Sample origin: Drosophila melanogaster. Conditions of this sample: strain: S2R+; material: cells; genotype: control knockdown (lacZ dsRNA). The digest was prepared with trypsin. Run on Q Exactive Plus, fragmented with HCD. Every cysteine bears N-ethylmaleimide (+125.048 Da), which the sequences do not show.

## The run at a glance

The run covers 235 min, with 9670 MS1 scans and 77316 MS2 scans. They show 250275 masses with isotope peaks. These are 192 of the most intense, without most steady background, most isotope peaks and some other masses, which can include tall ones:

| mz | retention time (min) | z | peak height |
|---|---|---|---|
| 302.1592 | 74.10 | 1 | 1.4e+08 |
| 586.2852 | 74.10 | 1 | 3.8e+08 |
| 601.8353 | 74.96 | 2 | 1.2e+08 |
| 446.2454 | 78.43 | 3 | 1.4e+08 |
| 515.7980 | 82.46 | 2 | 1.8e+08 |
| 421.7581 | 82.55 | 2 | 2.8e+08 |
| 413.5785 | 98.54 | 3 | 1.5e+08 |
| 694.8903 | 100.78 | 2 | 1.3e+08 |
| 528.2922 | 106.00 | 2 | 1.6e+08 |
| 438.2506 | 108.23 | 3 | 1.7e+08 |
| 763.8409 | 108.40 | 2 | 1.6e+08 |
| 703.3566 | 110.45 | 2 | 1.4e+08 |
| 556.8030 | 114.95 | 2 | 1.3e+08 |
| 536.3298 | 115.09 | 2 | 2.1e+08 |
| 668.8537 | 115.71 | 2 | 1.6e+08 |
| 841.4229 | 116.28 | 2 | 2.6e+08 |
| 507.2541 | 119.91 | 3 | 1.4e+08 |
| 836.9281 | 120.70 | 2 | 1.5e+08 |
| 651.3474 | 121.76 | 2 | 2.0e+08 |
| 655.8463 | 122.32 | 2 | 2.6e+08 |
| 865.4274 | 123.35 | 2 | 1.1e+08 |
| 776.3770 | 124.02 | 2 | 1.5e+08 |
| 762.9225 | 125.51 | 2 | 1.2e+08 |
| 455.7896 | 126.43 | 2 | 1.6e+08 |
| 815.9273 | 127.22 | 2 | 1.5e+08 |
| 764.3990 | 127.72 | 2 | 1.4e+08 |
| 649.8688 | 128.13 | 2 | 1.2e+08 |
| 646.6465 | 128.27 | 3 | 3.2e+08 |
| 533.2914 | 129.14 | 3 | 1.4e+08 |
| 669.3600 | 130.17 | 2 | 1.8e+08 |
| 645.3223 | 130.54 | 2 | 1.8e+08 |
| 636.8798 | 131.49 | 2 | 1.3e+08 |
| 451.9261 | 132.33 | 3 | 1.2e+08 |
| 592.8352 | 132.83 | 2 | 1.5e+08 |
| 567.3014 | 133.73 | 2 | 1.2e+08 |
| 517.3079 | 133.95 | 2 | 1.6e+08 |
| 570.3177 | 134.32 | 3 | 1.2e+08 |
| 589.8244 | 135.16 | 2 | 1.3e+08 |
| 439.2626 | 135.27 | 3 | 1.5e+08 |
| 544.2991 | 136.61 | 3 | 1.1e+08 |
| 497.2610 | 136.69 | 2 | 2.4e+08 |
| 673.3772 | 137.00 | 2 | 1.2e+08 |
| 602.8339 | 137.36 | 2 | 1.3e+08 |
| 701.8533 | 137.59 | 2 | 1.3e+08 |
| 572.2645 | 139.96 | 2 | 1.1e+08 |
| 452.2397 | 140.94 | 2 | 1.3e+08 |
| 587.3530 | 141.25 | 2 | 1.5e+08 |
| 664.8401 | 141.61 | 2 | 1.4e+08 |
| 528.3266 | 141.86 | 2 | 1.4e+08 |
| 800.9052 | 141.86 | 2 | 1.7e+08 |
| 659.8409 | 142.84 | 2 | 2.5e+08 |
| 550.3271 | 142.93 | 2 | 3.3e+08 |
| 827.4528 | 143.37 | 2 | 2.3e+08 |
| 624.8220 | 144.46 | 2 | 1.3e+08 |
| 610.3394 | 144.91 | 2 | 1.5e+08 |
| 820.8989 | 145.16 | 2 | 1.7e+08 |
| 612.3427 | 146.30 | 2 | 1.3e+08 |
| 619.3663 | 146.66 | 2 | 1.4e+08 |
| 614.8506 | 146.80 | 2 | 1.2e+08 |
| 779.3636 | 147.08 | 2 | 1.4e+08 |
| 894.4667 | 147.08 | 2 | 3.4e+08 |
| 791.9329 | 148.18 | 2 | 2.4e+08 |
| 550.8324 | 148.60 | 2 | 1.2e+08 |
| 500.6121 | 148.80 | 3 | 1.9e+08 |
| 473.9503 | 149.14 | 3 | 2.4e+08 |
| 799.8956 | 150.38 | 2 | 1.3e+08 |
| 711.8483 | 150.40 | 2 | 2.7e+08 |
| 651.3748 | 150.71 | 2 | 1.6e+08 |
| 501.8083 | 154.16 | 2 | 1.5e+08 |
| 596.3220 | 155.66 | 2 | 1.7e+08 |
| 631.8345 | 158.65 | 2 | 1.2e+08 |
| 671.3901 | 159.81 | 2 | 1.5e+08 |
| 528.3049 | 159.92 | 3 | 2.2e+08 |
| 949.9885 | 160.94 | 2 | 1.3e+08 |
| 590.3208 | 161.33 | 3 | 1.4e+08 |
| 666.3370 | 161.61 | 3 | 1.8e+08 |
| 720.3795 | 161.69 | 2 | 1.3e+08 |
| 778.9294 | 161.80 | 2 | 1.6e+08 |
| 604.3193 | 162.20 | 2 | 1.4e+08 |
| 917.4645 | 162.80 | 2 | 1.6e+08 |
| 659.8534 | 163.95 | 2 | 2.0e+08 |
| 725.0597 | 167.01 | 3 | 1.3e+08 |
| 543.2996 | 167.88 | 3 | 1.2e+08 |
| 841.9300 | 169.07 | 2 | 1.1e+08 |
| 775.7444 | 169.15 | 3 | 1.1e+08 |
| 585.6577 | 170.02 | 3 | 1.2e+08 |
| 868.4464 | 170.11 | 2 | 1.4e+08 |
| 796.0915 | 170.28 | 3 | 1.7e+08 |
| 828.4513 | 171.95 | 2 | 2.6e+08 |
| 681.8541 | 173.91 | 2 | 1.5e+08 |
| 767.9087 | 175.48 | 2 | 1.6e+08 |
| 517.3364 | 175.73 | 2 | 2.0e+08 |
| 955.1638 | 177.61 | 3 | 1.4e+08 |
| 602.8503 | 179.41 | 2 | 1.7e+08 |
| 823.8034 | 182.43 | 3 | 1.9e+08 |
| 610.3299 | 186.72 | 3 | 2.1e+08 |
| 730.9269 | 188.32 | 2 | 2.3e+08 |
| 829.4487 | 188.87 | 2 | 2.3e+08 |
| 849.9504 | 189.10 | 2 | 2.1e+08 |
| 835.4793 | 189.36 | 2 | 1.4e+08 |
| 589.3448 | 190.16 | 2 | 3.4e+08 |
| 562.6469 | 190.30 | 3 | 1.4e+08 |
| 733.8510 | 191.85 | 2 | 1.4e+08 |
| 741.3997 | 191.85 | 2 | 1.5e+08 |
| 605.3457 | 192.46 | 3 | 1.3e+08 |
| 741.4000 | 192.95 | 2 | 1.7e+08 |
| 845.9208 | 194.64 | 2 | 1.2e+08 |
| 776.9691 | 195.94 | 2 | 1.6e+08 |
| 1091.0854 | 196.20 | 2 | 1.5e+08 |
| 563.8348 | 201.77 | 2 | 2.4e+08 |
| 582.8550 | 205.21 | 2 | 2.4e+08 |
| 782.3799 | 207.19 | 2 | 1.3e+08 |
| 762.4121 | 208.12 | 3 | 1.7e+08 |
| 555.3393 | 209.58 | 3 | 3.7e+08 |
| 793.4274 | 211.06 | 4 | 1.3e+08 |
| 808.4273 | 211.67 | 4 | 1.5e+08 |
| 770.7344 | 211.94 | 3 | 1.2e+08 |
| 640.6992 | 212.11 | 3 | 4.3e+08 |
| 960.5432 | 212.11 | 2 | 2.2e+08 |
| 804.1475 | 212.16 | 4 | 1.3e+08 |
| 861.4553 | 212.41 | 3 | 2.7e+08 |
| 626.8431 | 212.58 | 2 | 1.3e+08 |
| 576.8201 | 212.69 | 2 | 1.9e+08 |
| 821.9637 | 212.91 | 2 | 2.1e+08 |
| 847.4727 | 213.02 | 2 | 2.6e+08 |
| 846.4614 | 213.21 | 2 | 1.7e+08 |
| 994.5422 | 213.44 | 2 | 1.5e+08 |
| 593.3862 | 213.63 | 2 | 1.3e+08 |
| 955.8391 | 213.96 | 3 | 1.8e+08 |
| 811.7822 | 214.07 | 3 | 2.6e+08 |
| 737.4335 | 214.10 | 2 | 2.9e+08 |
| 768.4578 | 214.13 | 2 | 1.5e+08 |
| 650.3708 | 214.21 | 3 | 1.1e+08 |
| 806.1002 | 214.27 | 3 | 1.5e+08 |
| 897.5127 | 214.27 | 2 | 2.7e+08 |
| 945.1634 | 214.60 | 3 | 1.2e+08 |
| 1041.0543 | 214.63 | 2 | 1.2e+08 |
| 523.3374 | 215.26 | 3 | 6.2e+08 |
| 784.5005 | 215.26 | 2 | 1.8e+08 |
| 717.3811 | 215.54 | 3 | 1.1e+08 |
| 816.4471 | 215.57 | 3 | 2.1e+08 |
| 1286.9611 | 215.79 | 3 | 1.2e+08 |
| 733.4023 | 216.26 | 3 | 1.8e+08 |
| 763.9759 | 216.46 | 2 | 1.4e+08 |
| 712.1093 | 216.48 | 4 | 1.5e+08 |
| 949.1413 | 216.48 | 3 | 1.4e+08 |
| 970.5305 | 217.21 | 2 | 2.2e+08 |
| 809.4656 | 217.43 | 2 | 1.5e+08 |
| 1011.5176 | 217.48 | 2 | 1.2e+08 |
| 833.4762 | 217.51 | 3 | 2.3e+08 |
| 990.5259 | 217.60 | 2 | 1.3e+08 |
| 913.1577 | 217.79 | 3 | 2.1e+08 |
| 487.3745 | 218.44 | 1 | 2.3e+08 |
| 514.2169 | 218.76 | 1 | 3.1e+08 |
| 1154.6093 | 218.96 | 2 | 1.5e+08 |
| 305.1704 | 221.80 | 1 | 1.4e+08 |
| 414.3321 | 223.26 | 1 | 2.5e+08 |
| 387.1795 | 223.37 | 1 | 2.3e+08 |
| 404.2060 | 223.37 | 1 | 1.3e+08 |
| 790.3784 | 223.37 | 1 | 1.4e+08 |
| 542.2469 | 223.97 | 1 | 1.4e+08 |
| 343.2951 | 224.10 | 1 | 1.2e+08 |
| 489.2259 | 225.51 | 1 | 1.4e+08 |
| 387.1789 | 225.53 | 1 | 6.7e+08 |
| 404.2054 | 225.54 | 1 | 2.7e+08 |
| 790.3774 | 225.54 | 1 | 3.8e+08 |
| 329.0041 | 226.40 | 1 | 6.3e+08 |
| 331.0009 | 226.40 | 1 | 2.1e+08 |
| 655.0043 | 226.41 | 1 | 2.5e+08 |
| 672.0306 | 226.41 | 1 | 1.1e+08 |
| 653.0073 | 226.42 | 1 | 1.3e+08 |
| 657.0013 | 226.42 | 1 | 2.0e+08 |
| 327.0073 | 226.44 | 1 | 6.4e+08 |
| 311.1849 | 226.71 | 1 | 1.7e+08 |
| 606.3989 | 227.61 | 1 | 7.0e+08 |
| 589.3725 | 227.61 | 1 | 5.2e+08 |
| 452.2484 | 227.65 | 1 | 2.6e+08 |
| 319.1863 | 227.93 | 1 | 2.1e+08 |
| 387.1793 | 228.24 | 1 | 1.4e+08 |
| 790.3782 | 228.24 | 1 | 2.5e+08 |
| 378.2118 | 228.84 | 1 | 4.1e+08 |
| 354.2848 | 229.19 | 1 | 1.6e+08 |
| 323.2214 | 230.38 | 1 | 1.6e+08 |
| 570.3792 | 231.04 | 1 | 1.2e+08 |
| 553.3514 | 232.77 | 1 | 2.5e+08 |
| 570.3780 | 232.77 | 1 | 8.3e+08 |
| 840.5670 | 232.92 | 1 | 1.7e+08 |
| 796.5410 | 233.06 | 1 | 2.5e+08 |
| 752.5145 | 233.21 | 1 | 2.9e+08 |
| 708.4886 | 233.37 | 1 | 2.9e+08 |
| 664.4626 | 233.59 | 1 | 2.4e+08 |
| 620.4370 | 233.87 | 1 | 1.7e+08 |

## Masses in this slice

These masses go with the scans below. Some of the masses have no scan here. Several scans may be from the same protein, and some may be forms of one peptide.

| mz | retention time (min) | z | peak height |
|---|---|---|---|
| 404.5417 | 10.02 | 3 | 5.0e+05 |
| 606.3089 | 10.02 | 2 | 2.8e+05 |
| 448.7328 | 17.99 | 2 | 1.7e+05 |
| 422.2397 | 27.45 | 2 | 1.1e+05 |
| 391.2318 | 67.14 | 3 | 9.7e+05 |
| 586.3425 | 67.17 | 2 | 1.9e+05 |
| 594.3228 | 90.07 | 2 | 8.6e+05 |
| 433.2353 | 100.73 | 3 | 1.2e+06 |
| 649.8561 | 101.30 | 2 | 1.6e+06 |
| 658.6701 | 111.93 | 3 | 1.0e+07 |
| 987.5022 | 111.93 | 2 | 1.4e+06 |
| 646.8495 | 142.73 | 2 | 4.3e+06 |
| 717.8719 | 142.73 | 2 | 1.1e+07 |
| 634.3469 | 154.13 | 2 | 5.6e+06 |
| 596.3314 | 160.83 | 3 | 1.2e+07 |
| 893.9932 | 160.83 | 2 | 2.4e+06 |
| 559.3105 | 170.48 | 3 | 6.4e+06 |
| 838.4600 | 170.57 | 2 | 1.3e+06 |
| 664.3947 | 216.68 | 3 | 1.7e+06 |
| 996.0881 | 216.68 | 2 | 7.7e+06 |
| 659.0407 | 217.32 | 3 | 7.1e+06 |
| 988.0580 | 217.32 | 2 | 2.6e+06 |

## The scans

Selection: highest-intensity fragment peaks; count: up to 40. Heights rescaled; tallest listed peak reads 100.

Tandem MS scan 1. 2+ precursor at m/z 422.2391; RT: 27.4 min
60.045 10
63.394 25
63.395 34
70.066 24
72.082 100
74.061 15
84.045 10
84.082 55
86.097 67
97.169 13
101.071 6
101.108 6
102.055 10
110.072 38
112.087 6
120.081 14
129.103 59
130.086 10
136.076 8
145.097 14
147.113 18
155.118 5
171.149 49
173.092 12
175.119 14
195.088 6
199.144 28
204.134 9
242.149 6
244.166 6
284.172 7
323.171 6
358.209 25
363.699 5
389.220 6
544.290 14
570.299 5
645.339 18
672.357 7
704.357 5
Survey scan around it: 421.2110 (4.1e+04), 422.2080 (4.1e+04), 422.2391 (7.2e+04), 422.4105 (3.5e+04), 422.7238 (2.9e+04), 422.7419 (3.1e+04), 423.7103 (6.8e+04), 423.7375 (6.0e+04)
Interpretation: VVTPYHK (fair)
Fragment annotation: 147.113 is y1, 284.172 is y2, 544.290 is y4, 645.339 is y5, 323.171 is y5++, 199.144 is b2, 129.103 is y1-H2O, 130.086 is y1-NH3, 363.699 is y6-H2O++, 171.149 is a2, 70.066 is imm(P), 72.082 is imm(V), 74.061 is imm(T), 84.082 is imm(K-NH3), 101.108 is imm(K), 110.072 is imm(H), 136.076 is imm(Y)

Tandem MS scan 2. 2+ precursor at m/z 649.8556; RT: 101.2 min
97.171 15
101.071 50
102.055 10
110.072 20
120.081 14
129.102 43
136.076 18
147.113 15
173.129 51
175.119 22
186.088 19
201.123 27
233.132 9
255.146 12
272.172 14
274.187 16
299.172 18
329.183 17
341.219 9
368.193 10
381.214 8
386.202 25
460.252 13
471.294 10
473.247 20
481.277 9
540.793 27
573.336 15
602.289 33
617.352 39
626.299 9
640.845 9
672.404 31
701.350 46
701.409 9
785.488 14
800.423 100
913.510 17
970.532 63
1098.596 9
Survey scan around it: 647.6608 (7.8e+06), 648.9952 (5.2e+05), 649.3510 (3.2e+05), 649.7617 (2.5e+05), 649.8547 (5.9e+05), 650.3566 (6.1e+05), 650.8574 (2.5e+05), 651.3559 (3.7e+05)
Interpretation: M(+15.99)LDHLVISTPR isolated at M+1 (good)
Fragment annotation: 175.119 is y1, 272.172 is y2, 460.252 is y4, 573.336 is y5, 672.404 is y6, 785.488 is y7, 626.299 is b5, 255.146 is y2-NH3, 233.132 is a2, 617.352 is prec-CH4SO++, 110.072 is imm(H)

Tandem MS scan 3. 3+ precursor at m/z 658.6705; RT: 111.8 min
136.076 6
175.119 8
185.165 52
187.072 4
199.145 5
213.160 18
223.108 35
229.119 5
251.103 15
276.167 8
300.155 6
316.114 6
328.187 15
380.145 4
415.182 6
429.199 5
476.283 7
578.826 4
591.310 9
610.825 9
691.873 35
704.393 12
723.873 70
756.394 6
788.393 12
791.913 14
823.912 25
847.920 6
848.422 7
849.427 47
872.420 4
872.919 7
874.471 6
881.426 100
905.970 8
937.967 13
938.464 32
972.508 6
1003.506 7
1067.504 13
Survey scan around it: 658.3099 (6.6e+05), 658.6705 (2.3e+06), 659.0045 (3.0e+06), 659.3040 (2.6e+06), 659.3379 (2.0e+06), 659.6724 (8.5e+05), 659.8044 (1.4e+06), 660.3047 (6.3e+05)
Interpretation: VLDAEPELRDQAM(+15.99)TTLR (good)
Fragment annotation: 175.119 is y1, 610.825 is y10++, 723.873 is y12++, 788.393 is y13++, 823.912 is y14++, 881.426 is y15++, 937.967 is y16++, 213.160 is b2, 328.187 is b3, 578.826 is y10-CH4SO++, 691.873 is y12-CH4SO++, 756.394 is y13-CH4SO++, 791.913 is y14-CH4SO++, 849.427 is y15-CH4SO++, 872.420 is y15-H2O++, 872.919 is y15-NH3++, 905.970 is y16-CH4SO++, 185.165 is a2, 187.072 is int DA, 229.119 is int LD, 300.155 is int LDA, 316.114 is int DAE, 429.199 is int LDAE

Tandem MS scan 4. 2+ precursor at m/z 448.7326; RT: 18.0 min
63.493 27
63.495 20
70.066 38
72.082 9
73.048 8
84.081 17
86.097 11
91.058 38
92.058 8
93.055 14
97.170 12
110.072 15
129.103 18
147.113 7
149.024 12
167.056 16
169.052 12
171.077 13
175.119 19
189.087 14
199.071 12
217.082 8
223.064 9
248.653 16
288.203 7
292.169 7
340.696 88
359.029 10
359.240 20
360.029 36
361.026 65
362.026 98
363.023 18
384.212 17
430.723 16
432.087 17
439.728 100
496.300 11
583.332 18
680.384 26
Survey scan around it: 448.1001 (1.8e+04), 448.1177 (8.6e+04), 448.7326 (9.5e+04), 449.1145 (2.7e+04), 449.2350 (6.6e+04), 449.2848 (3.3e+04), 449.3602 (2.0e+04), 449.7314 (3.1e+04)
Interpretation: ESPSHALR (firm)
Fragment annotation: 175.119 is y1, 288.203 is y2, 359.240 is y3, 496.300 is y4, 248.653 is y4++, 583.332 is y5, 292.169 is y5++, 680.384 is y6, 340.696 is y6++, 384.212 is y7++, 217.082 is b2, 199.071 is b2-H2O, 189.087 is a2, 439.728 is prec-H2O++, 70.066 is imm(P), 86.097 is imm(L/I), 110.072 is imm(H)

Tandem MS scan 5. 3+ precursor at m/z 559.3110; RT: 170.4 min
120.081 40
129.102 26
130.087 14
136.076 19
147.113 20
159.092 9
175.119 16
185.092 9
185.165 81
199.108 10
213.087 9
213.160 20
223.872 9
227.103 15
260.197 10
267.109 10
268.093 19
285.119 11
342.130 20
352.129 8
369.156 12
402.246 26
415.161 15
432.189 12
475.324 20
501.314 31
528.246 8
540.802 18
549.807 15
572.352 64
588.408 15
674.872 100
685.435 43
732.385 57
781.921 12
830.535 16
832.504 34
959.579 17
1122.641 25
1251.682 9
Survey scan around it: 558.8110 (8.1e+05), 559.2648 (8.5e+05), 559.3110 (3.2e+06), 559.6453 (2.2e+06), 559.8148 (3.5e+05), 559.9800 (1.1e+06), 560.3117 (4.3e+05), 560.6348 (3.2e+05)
Interpretation: IVDPEYEELLSKIK (firm)
Fragment annotation: 147.113 is y1, 260.197 is y2, 475.324 is y4, 588.408 is y5, 830.535 is y7, 959.579 is y8, 1122.641 is y9, 1251.682 is y10, 674.872 is y11++, 732.385 is y12++, 781.921 is y13++, 213.160 is b2, 129.102 is y1-H2O, 130.087 is y1-NH3, 185.165 is a2, 185.092 is int DP-CO, 199.108 is int PE-CO, 213.087 is int DP, 227.103 is int PE, 342.130 is int DPE, 136.076 is imm(Y)

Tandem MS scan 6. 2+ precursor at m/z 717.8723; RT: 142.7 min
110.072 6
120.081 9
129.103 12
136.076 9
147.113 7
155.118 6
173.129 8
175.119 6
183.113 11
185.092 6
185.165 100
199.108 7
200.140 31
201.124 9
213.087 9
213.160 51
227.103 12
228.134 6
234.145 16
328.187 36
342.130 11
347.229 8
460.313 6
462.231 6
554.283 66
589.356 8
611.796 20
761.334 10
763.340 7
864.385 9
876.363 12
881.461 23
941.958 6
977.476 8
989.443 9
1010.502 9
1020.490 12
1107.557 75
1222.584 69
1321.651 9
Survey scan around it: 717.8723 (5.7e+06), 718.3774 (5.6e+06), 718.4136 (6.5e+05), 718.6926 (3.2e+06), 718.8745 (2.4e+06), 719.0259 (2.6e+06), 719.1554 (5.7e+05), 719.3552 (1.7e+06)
Against scan 5, the neutral mass is about 241.18 Da lighter. Shared peaks include that scan's b2 and y1. Shifted by that mass: scan 5's y4 to 234.145 (y2 here), y5 to 347.229 (y3 here), y7 to 589.356 (y5 here), y9 to 881.461 (y7 here), y10 to 1010.502 (y8 here).
Interpretation: IVDPEYEELLSK (firm)
Fragment annotation: 147.113 is y1, 234.145 is y2, 347.229 is y3, 460.313 is y4, 589.356 is y5, 881.461 is y7, 1010.502 is y8, 1107.557 is y9, 1222.584 is y10, 611.796 is y10++, 1321.651 is y11, 213.160 is b2, 328.187 is b3, 554.283 is b5, 129.103 is y1-H2O, 185.165 is a2, 173.129 is int LS-CO, 183.113 is int LS-H2O, 185.092 is int DP-CO, 199.108 is int PE-CO, 201.124 is int LS, 213.087 is int DP, 227.103 is int PE, 342.130 is int DPE, 761.334 is int PEYEEL, 136.076 is imm(Y)

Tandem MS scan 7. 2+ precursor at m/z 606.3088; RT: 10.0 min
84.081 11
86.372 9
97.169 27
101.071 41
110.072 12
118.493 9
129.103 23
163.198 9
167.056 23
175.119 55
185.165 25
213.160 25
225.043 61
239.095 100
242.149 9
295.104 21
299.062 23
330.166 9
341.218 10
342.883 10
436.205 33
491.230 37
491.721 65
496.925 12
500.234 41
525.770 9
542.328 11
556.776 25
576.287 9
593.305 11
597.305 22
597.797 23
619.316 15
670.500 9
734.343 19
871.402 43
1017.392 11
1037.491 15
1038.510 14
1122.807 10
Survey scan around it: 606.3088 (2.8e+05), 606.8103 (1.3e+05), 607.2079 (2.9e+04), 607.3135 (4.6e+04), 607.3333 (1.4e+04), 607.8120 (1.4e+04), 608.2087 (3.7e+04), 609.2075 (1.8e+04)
Interpretation: VLQHDNSKDR (firm)
Fragment annotation: 175.119 is y1, 619.316 is y5, 734.343 is y6, 871.402 is y7, 436.205 is y7++, 500.234 is y8++, 556.776 is y9++, 213.160 is b2, 341.218 is b3, 593.305 is b5, 491.230 is y8-H2O++, 491.721 is y8-NH3++, 185.165 is a2, 597.305 is prec-H2O++, 597.797 is prec-NH3++, 242.149 is int LQ, 84.081 is imm(K-NH3), 101.071 is imm(Q), 110.072 is imm(H)

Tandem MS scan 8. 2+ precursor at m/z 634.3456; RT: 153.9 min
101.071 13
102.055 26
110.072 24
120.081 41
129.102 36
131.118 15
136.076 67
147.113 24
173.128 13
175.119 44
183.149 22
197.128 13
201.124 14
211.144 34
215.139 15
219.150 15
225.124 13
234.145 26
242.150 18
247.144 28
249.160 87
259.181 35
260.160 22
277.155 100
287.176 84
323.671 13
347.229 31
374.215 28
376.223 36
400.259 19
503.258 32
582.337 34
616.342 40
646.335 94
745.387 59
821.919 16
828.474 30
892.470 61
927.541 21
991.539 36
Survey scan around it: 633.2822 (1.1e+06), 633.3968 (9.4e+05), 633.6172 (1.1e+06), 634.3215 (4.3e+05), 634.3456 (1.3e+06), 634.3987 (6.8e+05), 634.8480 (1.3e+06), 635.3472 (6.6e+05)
Interpretation: YLVFVPM(+15.99)VQR (tentative)
Fragment annotation: 175.119 is y1, 646.335 is y5, 323.671 is y5++, 892.470 is y7, 991.539 is y8, 277.155 is b2, 376.223 is b3, 582.337 is y5-CH4SO, 828.474 is y7-CH4SO, 927.541 is y8-CH4SO, 249.160 is a2, 197.128 is int VP, 219.150 is int VF-CO, 247.144 is int VF, 101.071 is imm(Q), 120.081 is imm(F), 136.076 is imm(Y)

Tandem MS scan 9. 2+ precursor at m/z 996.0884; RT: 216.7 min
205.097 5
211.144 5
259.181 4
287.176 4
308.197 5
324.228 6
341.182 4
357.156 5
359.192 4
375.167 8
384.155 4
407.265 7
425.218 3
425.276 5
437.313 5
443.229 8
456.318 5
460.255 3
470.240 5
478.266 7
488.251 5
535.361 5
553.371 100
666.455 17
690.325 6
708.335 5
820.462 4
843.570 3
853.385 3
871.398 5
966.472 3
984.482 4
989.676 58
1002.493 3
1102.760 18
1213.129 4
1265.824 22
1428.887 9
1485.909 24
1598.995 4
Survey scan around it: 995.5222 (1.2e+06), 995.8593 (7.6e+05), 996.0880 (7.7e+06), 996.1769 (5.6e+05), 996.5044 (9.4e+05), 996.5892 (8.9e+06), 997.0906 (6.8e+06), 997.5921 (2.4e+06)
Interpretation: FGSTLGYYLPLILPPIVK (firm)
Fragment annotation: 456.318 is y4, 553.371 is y5, 666.455 is y6, 989.676 is y9, 1102.760 is y10, 1265.824 is y11, 1428.887 is y12, 1485.909 is y13, 1598.995 is y14, 205.097 is b2, 1002.493 is b9, 375.167 is b4-H2O, 488.251 is b5-H2O, 708.335 is b7-H2O, 871.398 is b8-H2O, 984.482 is b9-H2O, 211.144 is int LP, 308.197 is int LPP, 324.228 is int LPL, 359.192 is int GSTL, 384.155 is int GYY, 407.265 is int PPIV, 437.313 is int LPLI

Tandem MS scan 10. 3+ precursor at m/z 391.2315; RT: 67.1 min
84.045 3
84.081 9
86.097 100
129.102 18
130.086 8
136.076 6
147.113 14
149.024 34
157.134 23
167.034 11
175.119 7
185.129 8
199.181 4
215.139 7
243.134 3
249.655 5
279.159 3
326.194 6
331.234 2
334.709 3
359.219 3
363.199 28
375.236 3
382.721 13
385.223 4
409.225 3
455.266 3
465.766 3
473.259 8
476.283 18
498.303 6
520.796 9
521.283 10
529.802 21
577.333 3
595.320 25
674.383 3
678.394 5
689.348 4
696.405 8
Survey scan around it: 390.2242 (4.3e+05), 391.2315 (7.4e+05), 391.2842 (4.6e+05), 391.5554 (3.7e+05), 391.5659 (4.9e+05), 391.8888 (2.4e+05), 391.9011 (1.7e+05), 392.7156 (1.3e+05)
Interpretation: ILRDPTLSTR (firm)
Fragment annotation: 175.119 is y1, 363.199 is y3, 476.283 is y4, 577.333 is y5, 674.383 is y6, 473.259 is y8++, 529.802 is y9++, 498.303 is b4, 249.655 is b4++, 696.405 is b6, 520.796 is y9-H2O++, 521.283 is y9-NH3++, 678.394 is b6-H2O, 199.181 is a2, 215.139 is int TL, 86.097 is imm(L/I)

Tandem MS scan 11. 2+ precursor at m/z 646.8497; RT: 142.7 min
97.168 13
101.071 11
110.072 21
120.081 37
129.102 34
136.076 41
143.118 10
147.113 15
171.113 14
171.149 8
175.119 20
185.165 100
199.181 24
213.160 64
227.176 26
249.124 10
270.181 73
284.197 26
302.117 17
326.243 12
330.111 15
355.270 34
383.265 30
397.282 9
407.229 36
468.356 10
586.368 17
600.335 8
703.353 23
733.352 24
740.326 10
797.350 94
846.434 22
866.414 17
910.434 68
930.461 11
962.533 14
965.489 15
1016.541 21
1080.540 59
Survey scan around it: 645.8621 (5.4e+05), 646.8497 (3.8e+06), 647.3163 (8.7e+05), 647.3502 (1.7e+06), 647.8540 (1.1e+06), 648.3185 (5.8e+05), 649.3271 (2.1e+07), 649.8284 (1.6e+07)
Interpretation: VLGLLGAM(+15.99)DPYK (firm)
Fragment annotation: 147.113 is y1, 407.229 is y3, 740.326 is y6, 797.350 is y7, 910.434 is y8, 1080.540 is y10, 213.160 is b2, 270.181 is b3, 383.265 is b4, 129.102 is y1-H2O, 733.352 is y7-CH4SO, 846.434 is y8-CH4SO, 1016.541 is y10-CH4SO, 185.165 is a2, 355.270 is a4, 143.118 is int LG-CO, 171.113 is int LG, 199.181 is int LL-CO, 227.176 is int LL, 284.197 is int LGL, 397.282 is int LGLL, 136.076 is imm(Y)

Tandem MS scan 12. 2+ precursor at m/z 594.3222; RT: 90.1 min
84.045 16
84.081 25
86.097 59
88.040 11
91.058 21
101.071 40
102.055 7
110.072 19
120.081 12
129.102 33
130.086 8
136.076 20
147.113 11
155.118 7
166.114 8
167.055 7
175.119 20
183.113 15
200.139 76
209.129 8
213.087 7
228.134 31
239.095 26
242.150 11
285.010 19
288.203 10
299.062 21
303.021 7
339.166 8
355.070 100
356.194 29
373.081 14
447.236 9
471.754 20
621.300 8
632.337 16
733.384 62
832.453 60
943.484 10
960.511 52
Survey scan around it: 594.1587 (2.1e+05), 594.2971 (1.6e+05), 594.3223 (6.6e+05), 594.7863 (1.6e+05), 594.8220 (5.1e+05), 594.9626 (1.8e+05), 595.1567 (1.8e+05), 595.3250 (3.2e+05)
Interpretation: NLQVTTNELR (firm)
Fragment annotation: 175.119 is y1, 288.203 is y2, 632.337 is y5, 733.384 is y6, 832.453 is y7, 960.511 is y8, 228.134 is b2, 356.194 is b3, 943.484 is y8-NH3, 471.754 is y8-H2O++, 339.166 is b3-NH3, 200.139 is a2, 242.150 is int LQ, 84.045 is imm(E-H2O), 86.097 is imm(L/I), 101.071 is imm(Q), 102.055 is imm(E)

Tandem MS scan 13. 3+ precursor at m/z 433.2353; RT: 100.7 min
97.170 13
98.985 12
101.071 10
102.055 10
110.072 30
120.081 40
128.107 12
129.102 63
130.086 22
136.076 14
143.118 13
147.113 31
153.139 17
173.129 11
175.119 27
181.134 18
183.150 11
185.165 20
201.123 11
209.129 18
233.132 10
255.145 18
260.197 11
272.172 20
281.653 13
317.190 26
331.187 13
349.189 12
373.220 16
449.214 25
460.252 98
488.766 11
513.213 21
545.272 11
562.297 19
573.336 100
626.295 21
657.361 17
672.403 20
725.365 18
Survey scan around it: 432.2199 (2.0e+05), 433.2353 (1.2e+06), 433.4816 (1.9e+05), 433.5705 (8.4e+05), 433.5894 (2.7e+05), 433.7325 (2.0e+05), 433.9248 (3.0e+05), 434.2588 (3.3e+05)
Interpretation: M(+15.99)LDHLVISTPR (firm)
Fragment annotation: 175.119 is y1, 272.172 is y2, 373.220 is y3, 460.252 is y4, 573.336 is y5, 672.403 is y6, 513.213 is b4, 626.295 is b5, 725.365 is b6, 562.297 is b10++, 255.145 is y2-NH3, 449.214 is b4-CH4SO, 233.132 is a2, 173.129 is int IS-CO, 201.123 is int IS, 110.072 is imm(H)

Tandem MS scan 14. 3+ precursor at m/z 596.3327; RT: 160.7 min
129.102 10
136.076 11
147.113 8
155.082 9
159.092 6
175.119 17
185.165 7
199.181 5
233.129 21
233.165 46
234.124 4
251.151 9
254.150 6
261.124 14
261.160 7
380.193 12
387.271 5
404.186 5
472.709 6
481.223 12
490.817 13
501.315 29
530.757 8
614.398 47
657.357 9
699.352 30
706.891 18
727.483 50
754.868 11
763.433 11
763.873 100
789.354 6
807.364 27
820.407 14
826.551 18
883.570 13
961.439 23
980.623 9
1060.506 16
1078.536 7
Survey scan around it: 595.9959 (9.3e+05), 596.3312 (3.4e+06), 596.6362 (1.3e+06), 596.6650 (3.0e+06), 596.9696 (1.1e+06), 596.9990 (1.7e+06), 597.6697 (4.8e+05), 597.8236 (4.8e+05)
Interpretation: LHEPESNPGVILNVLR (firm)
Fragment annotation: 175.119 is y1, 387.271 is y3, 501.315 is y4, 614.398 is y5, 727.483 is y6, 826.551 is y7, 883.570 is y8, 980.623 is y9, 490.817 is y9++, 251.151 is b2, 380.193 is b3, 807.364 is b7, 404.186 is b7++, 961.439 is b9, 481.223 is b9++, 1060.506 is b10, 530.757 is b10++, 789.354 is b7-H2O, 472.709 is b9-NH3++, 155.082 is int PG, 254.150 is int PGV

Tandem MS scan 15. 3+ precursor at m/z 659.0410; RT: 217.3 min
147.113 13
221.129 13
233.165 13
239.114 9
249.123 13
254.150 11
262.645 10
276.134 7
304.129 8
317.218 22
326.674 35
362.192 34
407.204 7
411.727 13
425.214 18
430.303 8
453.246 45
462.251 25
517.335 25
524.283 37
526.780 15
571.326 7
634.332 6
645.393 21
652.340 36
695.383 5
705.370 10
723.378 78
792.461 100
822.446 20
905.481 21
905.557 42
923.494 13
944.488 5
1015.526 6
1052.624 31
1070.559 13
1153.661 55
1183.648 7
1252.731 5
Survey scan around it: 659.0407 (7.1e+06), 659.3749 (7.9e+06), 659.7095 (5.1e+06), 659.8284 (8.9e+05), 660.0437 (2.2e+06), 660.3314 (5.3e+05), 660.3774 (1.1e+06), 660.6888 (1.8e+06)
Interpretation: HTSVVQAVTFIFQSLGIK (firm)
Fragment annotation: 147.113 is y1, 317.218 is y3, 430.303 is y4, 517.335 is y5, 645.393 is y6, 792.461 is y7, 1153.661 is y10, 1252.731 is y11, 239.114 is b2, 425.214 is b4, 524.283 is b5, 262.645 is b5++, 652.340 is b6, 326.674 is b6++, 723.378 is b7, 362.192 is b7++, 822.446 is b8, 411.727 is b8++, 923.494 is b9, 462.251 is b9++, 1070.559 is b10, 1183.648 is b11, 407.204 is b4-H2O, 634.332 is b6-H2O, 705.370 is b7-H2O, 905.481 is b9-H2O, 453.246 is b9-H2O++, 526.780 is b10-H2O++, 695.383 is a7, 221.129 is int TF-CO, 249.123 is int TF, 276.134 is int FQ

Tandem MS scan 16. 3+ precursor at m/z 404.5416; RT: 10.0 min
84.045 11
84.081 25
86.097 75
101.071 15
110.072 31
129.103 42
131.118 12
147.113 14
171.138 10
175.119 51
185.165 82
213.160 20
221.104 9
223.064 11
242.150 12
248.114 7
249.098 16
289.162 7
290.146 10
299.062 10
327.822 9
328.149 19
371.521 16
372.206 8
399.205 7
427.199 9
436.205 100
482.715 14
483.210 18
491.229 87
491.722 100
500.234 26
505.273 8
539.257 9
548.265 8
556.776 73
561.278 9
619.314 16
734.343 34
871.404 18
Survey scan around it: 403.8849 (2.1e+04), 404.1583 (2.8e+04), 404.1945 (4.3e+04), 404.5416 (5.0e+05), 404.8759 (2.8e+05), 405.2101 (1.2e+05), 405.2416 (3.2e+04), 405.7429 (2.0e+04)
Same neutral mass as scan 7, in a different charge state and at about the same time. Recurring here: scan 7's b2, y1, y5, y6, y7, y7++, y8++ and y9++.
Interpretation: VLQHDNSKDR (firm)
Fragment annotation: 175.119 is y1, 290.146 is y2, 505.273 is y4, 619.314 is y5, 734.343 is y6, 871.404 is y7, 436.205 is y7++, 500.234 is y8++, 556.776 is y9++, 371.521 is y9+++, 213.160 is b2, 427.199 is y7-H2O++, 491.229 is y8-H2O++, 491.722 is y8-NH3++, 548.265 is y9-NH3++, 185.165 is a2, 242.150 is int LQ, 84.045 is imm(Q-NH3), 84.081 is imm(K-NH3), 86.097 is imm(L/I), 101.071 is imm(Q), 110.072 is imm(H)

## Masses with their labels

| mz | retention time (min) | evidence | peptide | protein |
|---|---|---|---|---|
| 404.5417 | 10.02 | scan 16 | VLQHDNSKDR | mTor |
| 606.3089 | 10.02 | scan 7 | VLQHDNSKDR | mTor |
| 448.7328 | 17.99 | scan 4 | ESPSHALR | mTor |
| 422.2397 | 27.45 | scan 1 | VVTPYHK (uncertain) | mTor, if the peptide is right |
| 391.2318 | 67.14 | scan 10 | ILRDPTLSTR | mTor |
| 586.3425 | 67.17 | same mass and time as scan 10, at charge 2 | ILRDPTLSTR | mTor |
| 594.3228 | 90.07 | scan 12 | NLQVTTNELR | mTor |
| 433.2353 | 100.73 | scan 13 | M(+15.99)LDHLVISTPR | mTor |
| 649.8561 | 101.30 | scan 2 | M(+15.99)LDHLVISTPR isolated at M+1 | mTor |
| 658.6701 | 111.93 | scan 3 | VLDAEPELRDQAM(+15.99)TTLR | mTor |
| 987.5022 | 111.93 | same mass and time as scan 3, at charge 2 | VLDAEPELRDQAM(+15.99)TTLR | mTor |
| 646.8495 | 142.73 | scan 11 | VLGLLGAM(+15.99)DPYK | mTor |
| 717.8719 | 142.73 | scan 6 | IVDPEYEELLSK | mTor |
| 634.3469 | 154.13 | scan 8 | YLVFVPM(+15.99)VQR (uncertain) | mTor, if the peptide is right |
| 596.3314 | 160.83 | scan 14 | LHEPESNPGVILNVLR | mTor |
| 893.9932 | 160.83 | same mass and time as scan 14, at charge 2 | LHEPESNPGVILNVLR | mTor |
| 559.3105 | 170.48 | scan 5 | IVDPEYEELLSKIK | mTor |
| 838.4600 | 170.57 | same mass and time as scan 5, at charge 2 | IVDPEYEELLSKIK | mTor |
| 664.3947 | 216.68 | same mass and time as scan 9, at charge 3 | FGSTLGYYLPLILPPIVK | mTor |
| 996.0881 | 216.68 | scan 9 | FGSTLGYYLPLILPPIVK | mTor |
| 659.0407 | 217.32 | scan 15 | HTSVVQAVTFIFQSLGIK | mTor |
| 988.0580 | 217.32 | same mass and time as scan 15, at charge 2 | HTSVVQAVTFIFQSLGIK | mTor |

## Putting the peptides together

- Scans 2, 3, 4, 5, 6, 7, 9, 10, 11, 12, 13, 14, 15 and 16: 12 peptides of Serine/threonine-protein kinase mTor (mTor, Q9VK45). These scans cover residues 732-742, 759-774, 863-874, 932-959, 1055-1064, 1077-1094, 1136-1152, 1178-1191, 1228-1237 and 1265-1272 of its 2470 residues. Scans 1 and 8 may belong here too.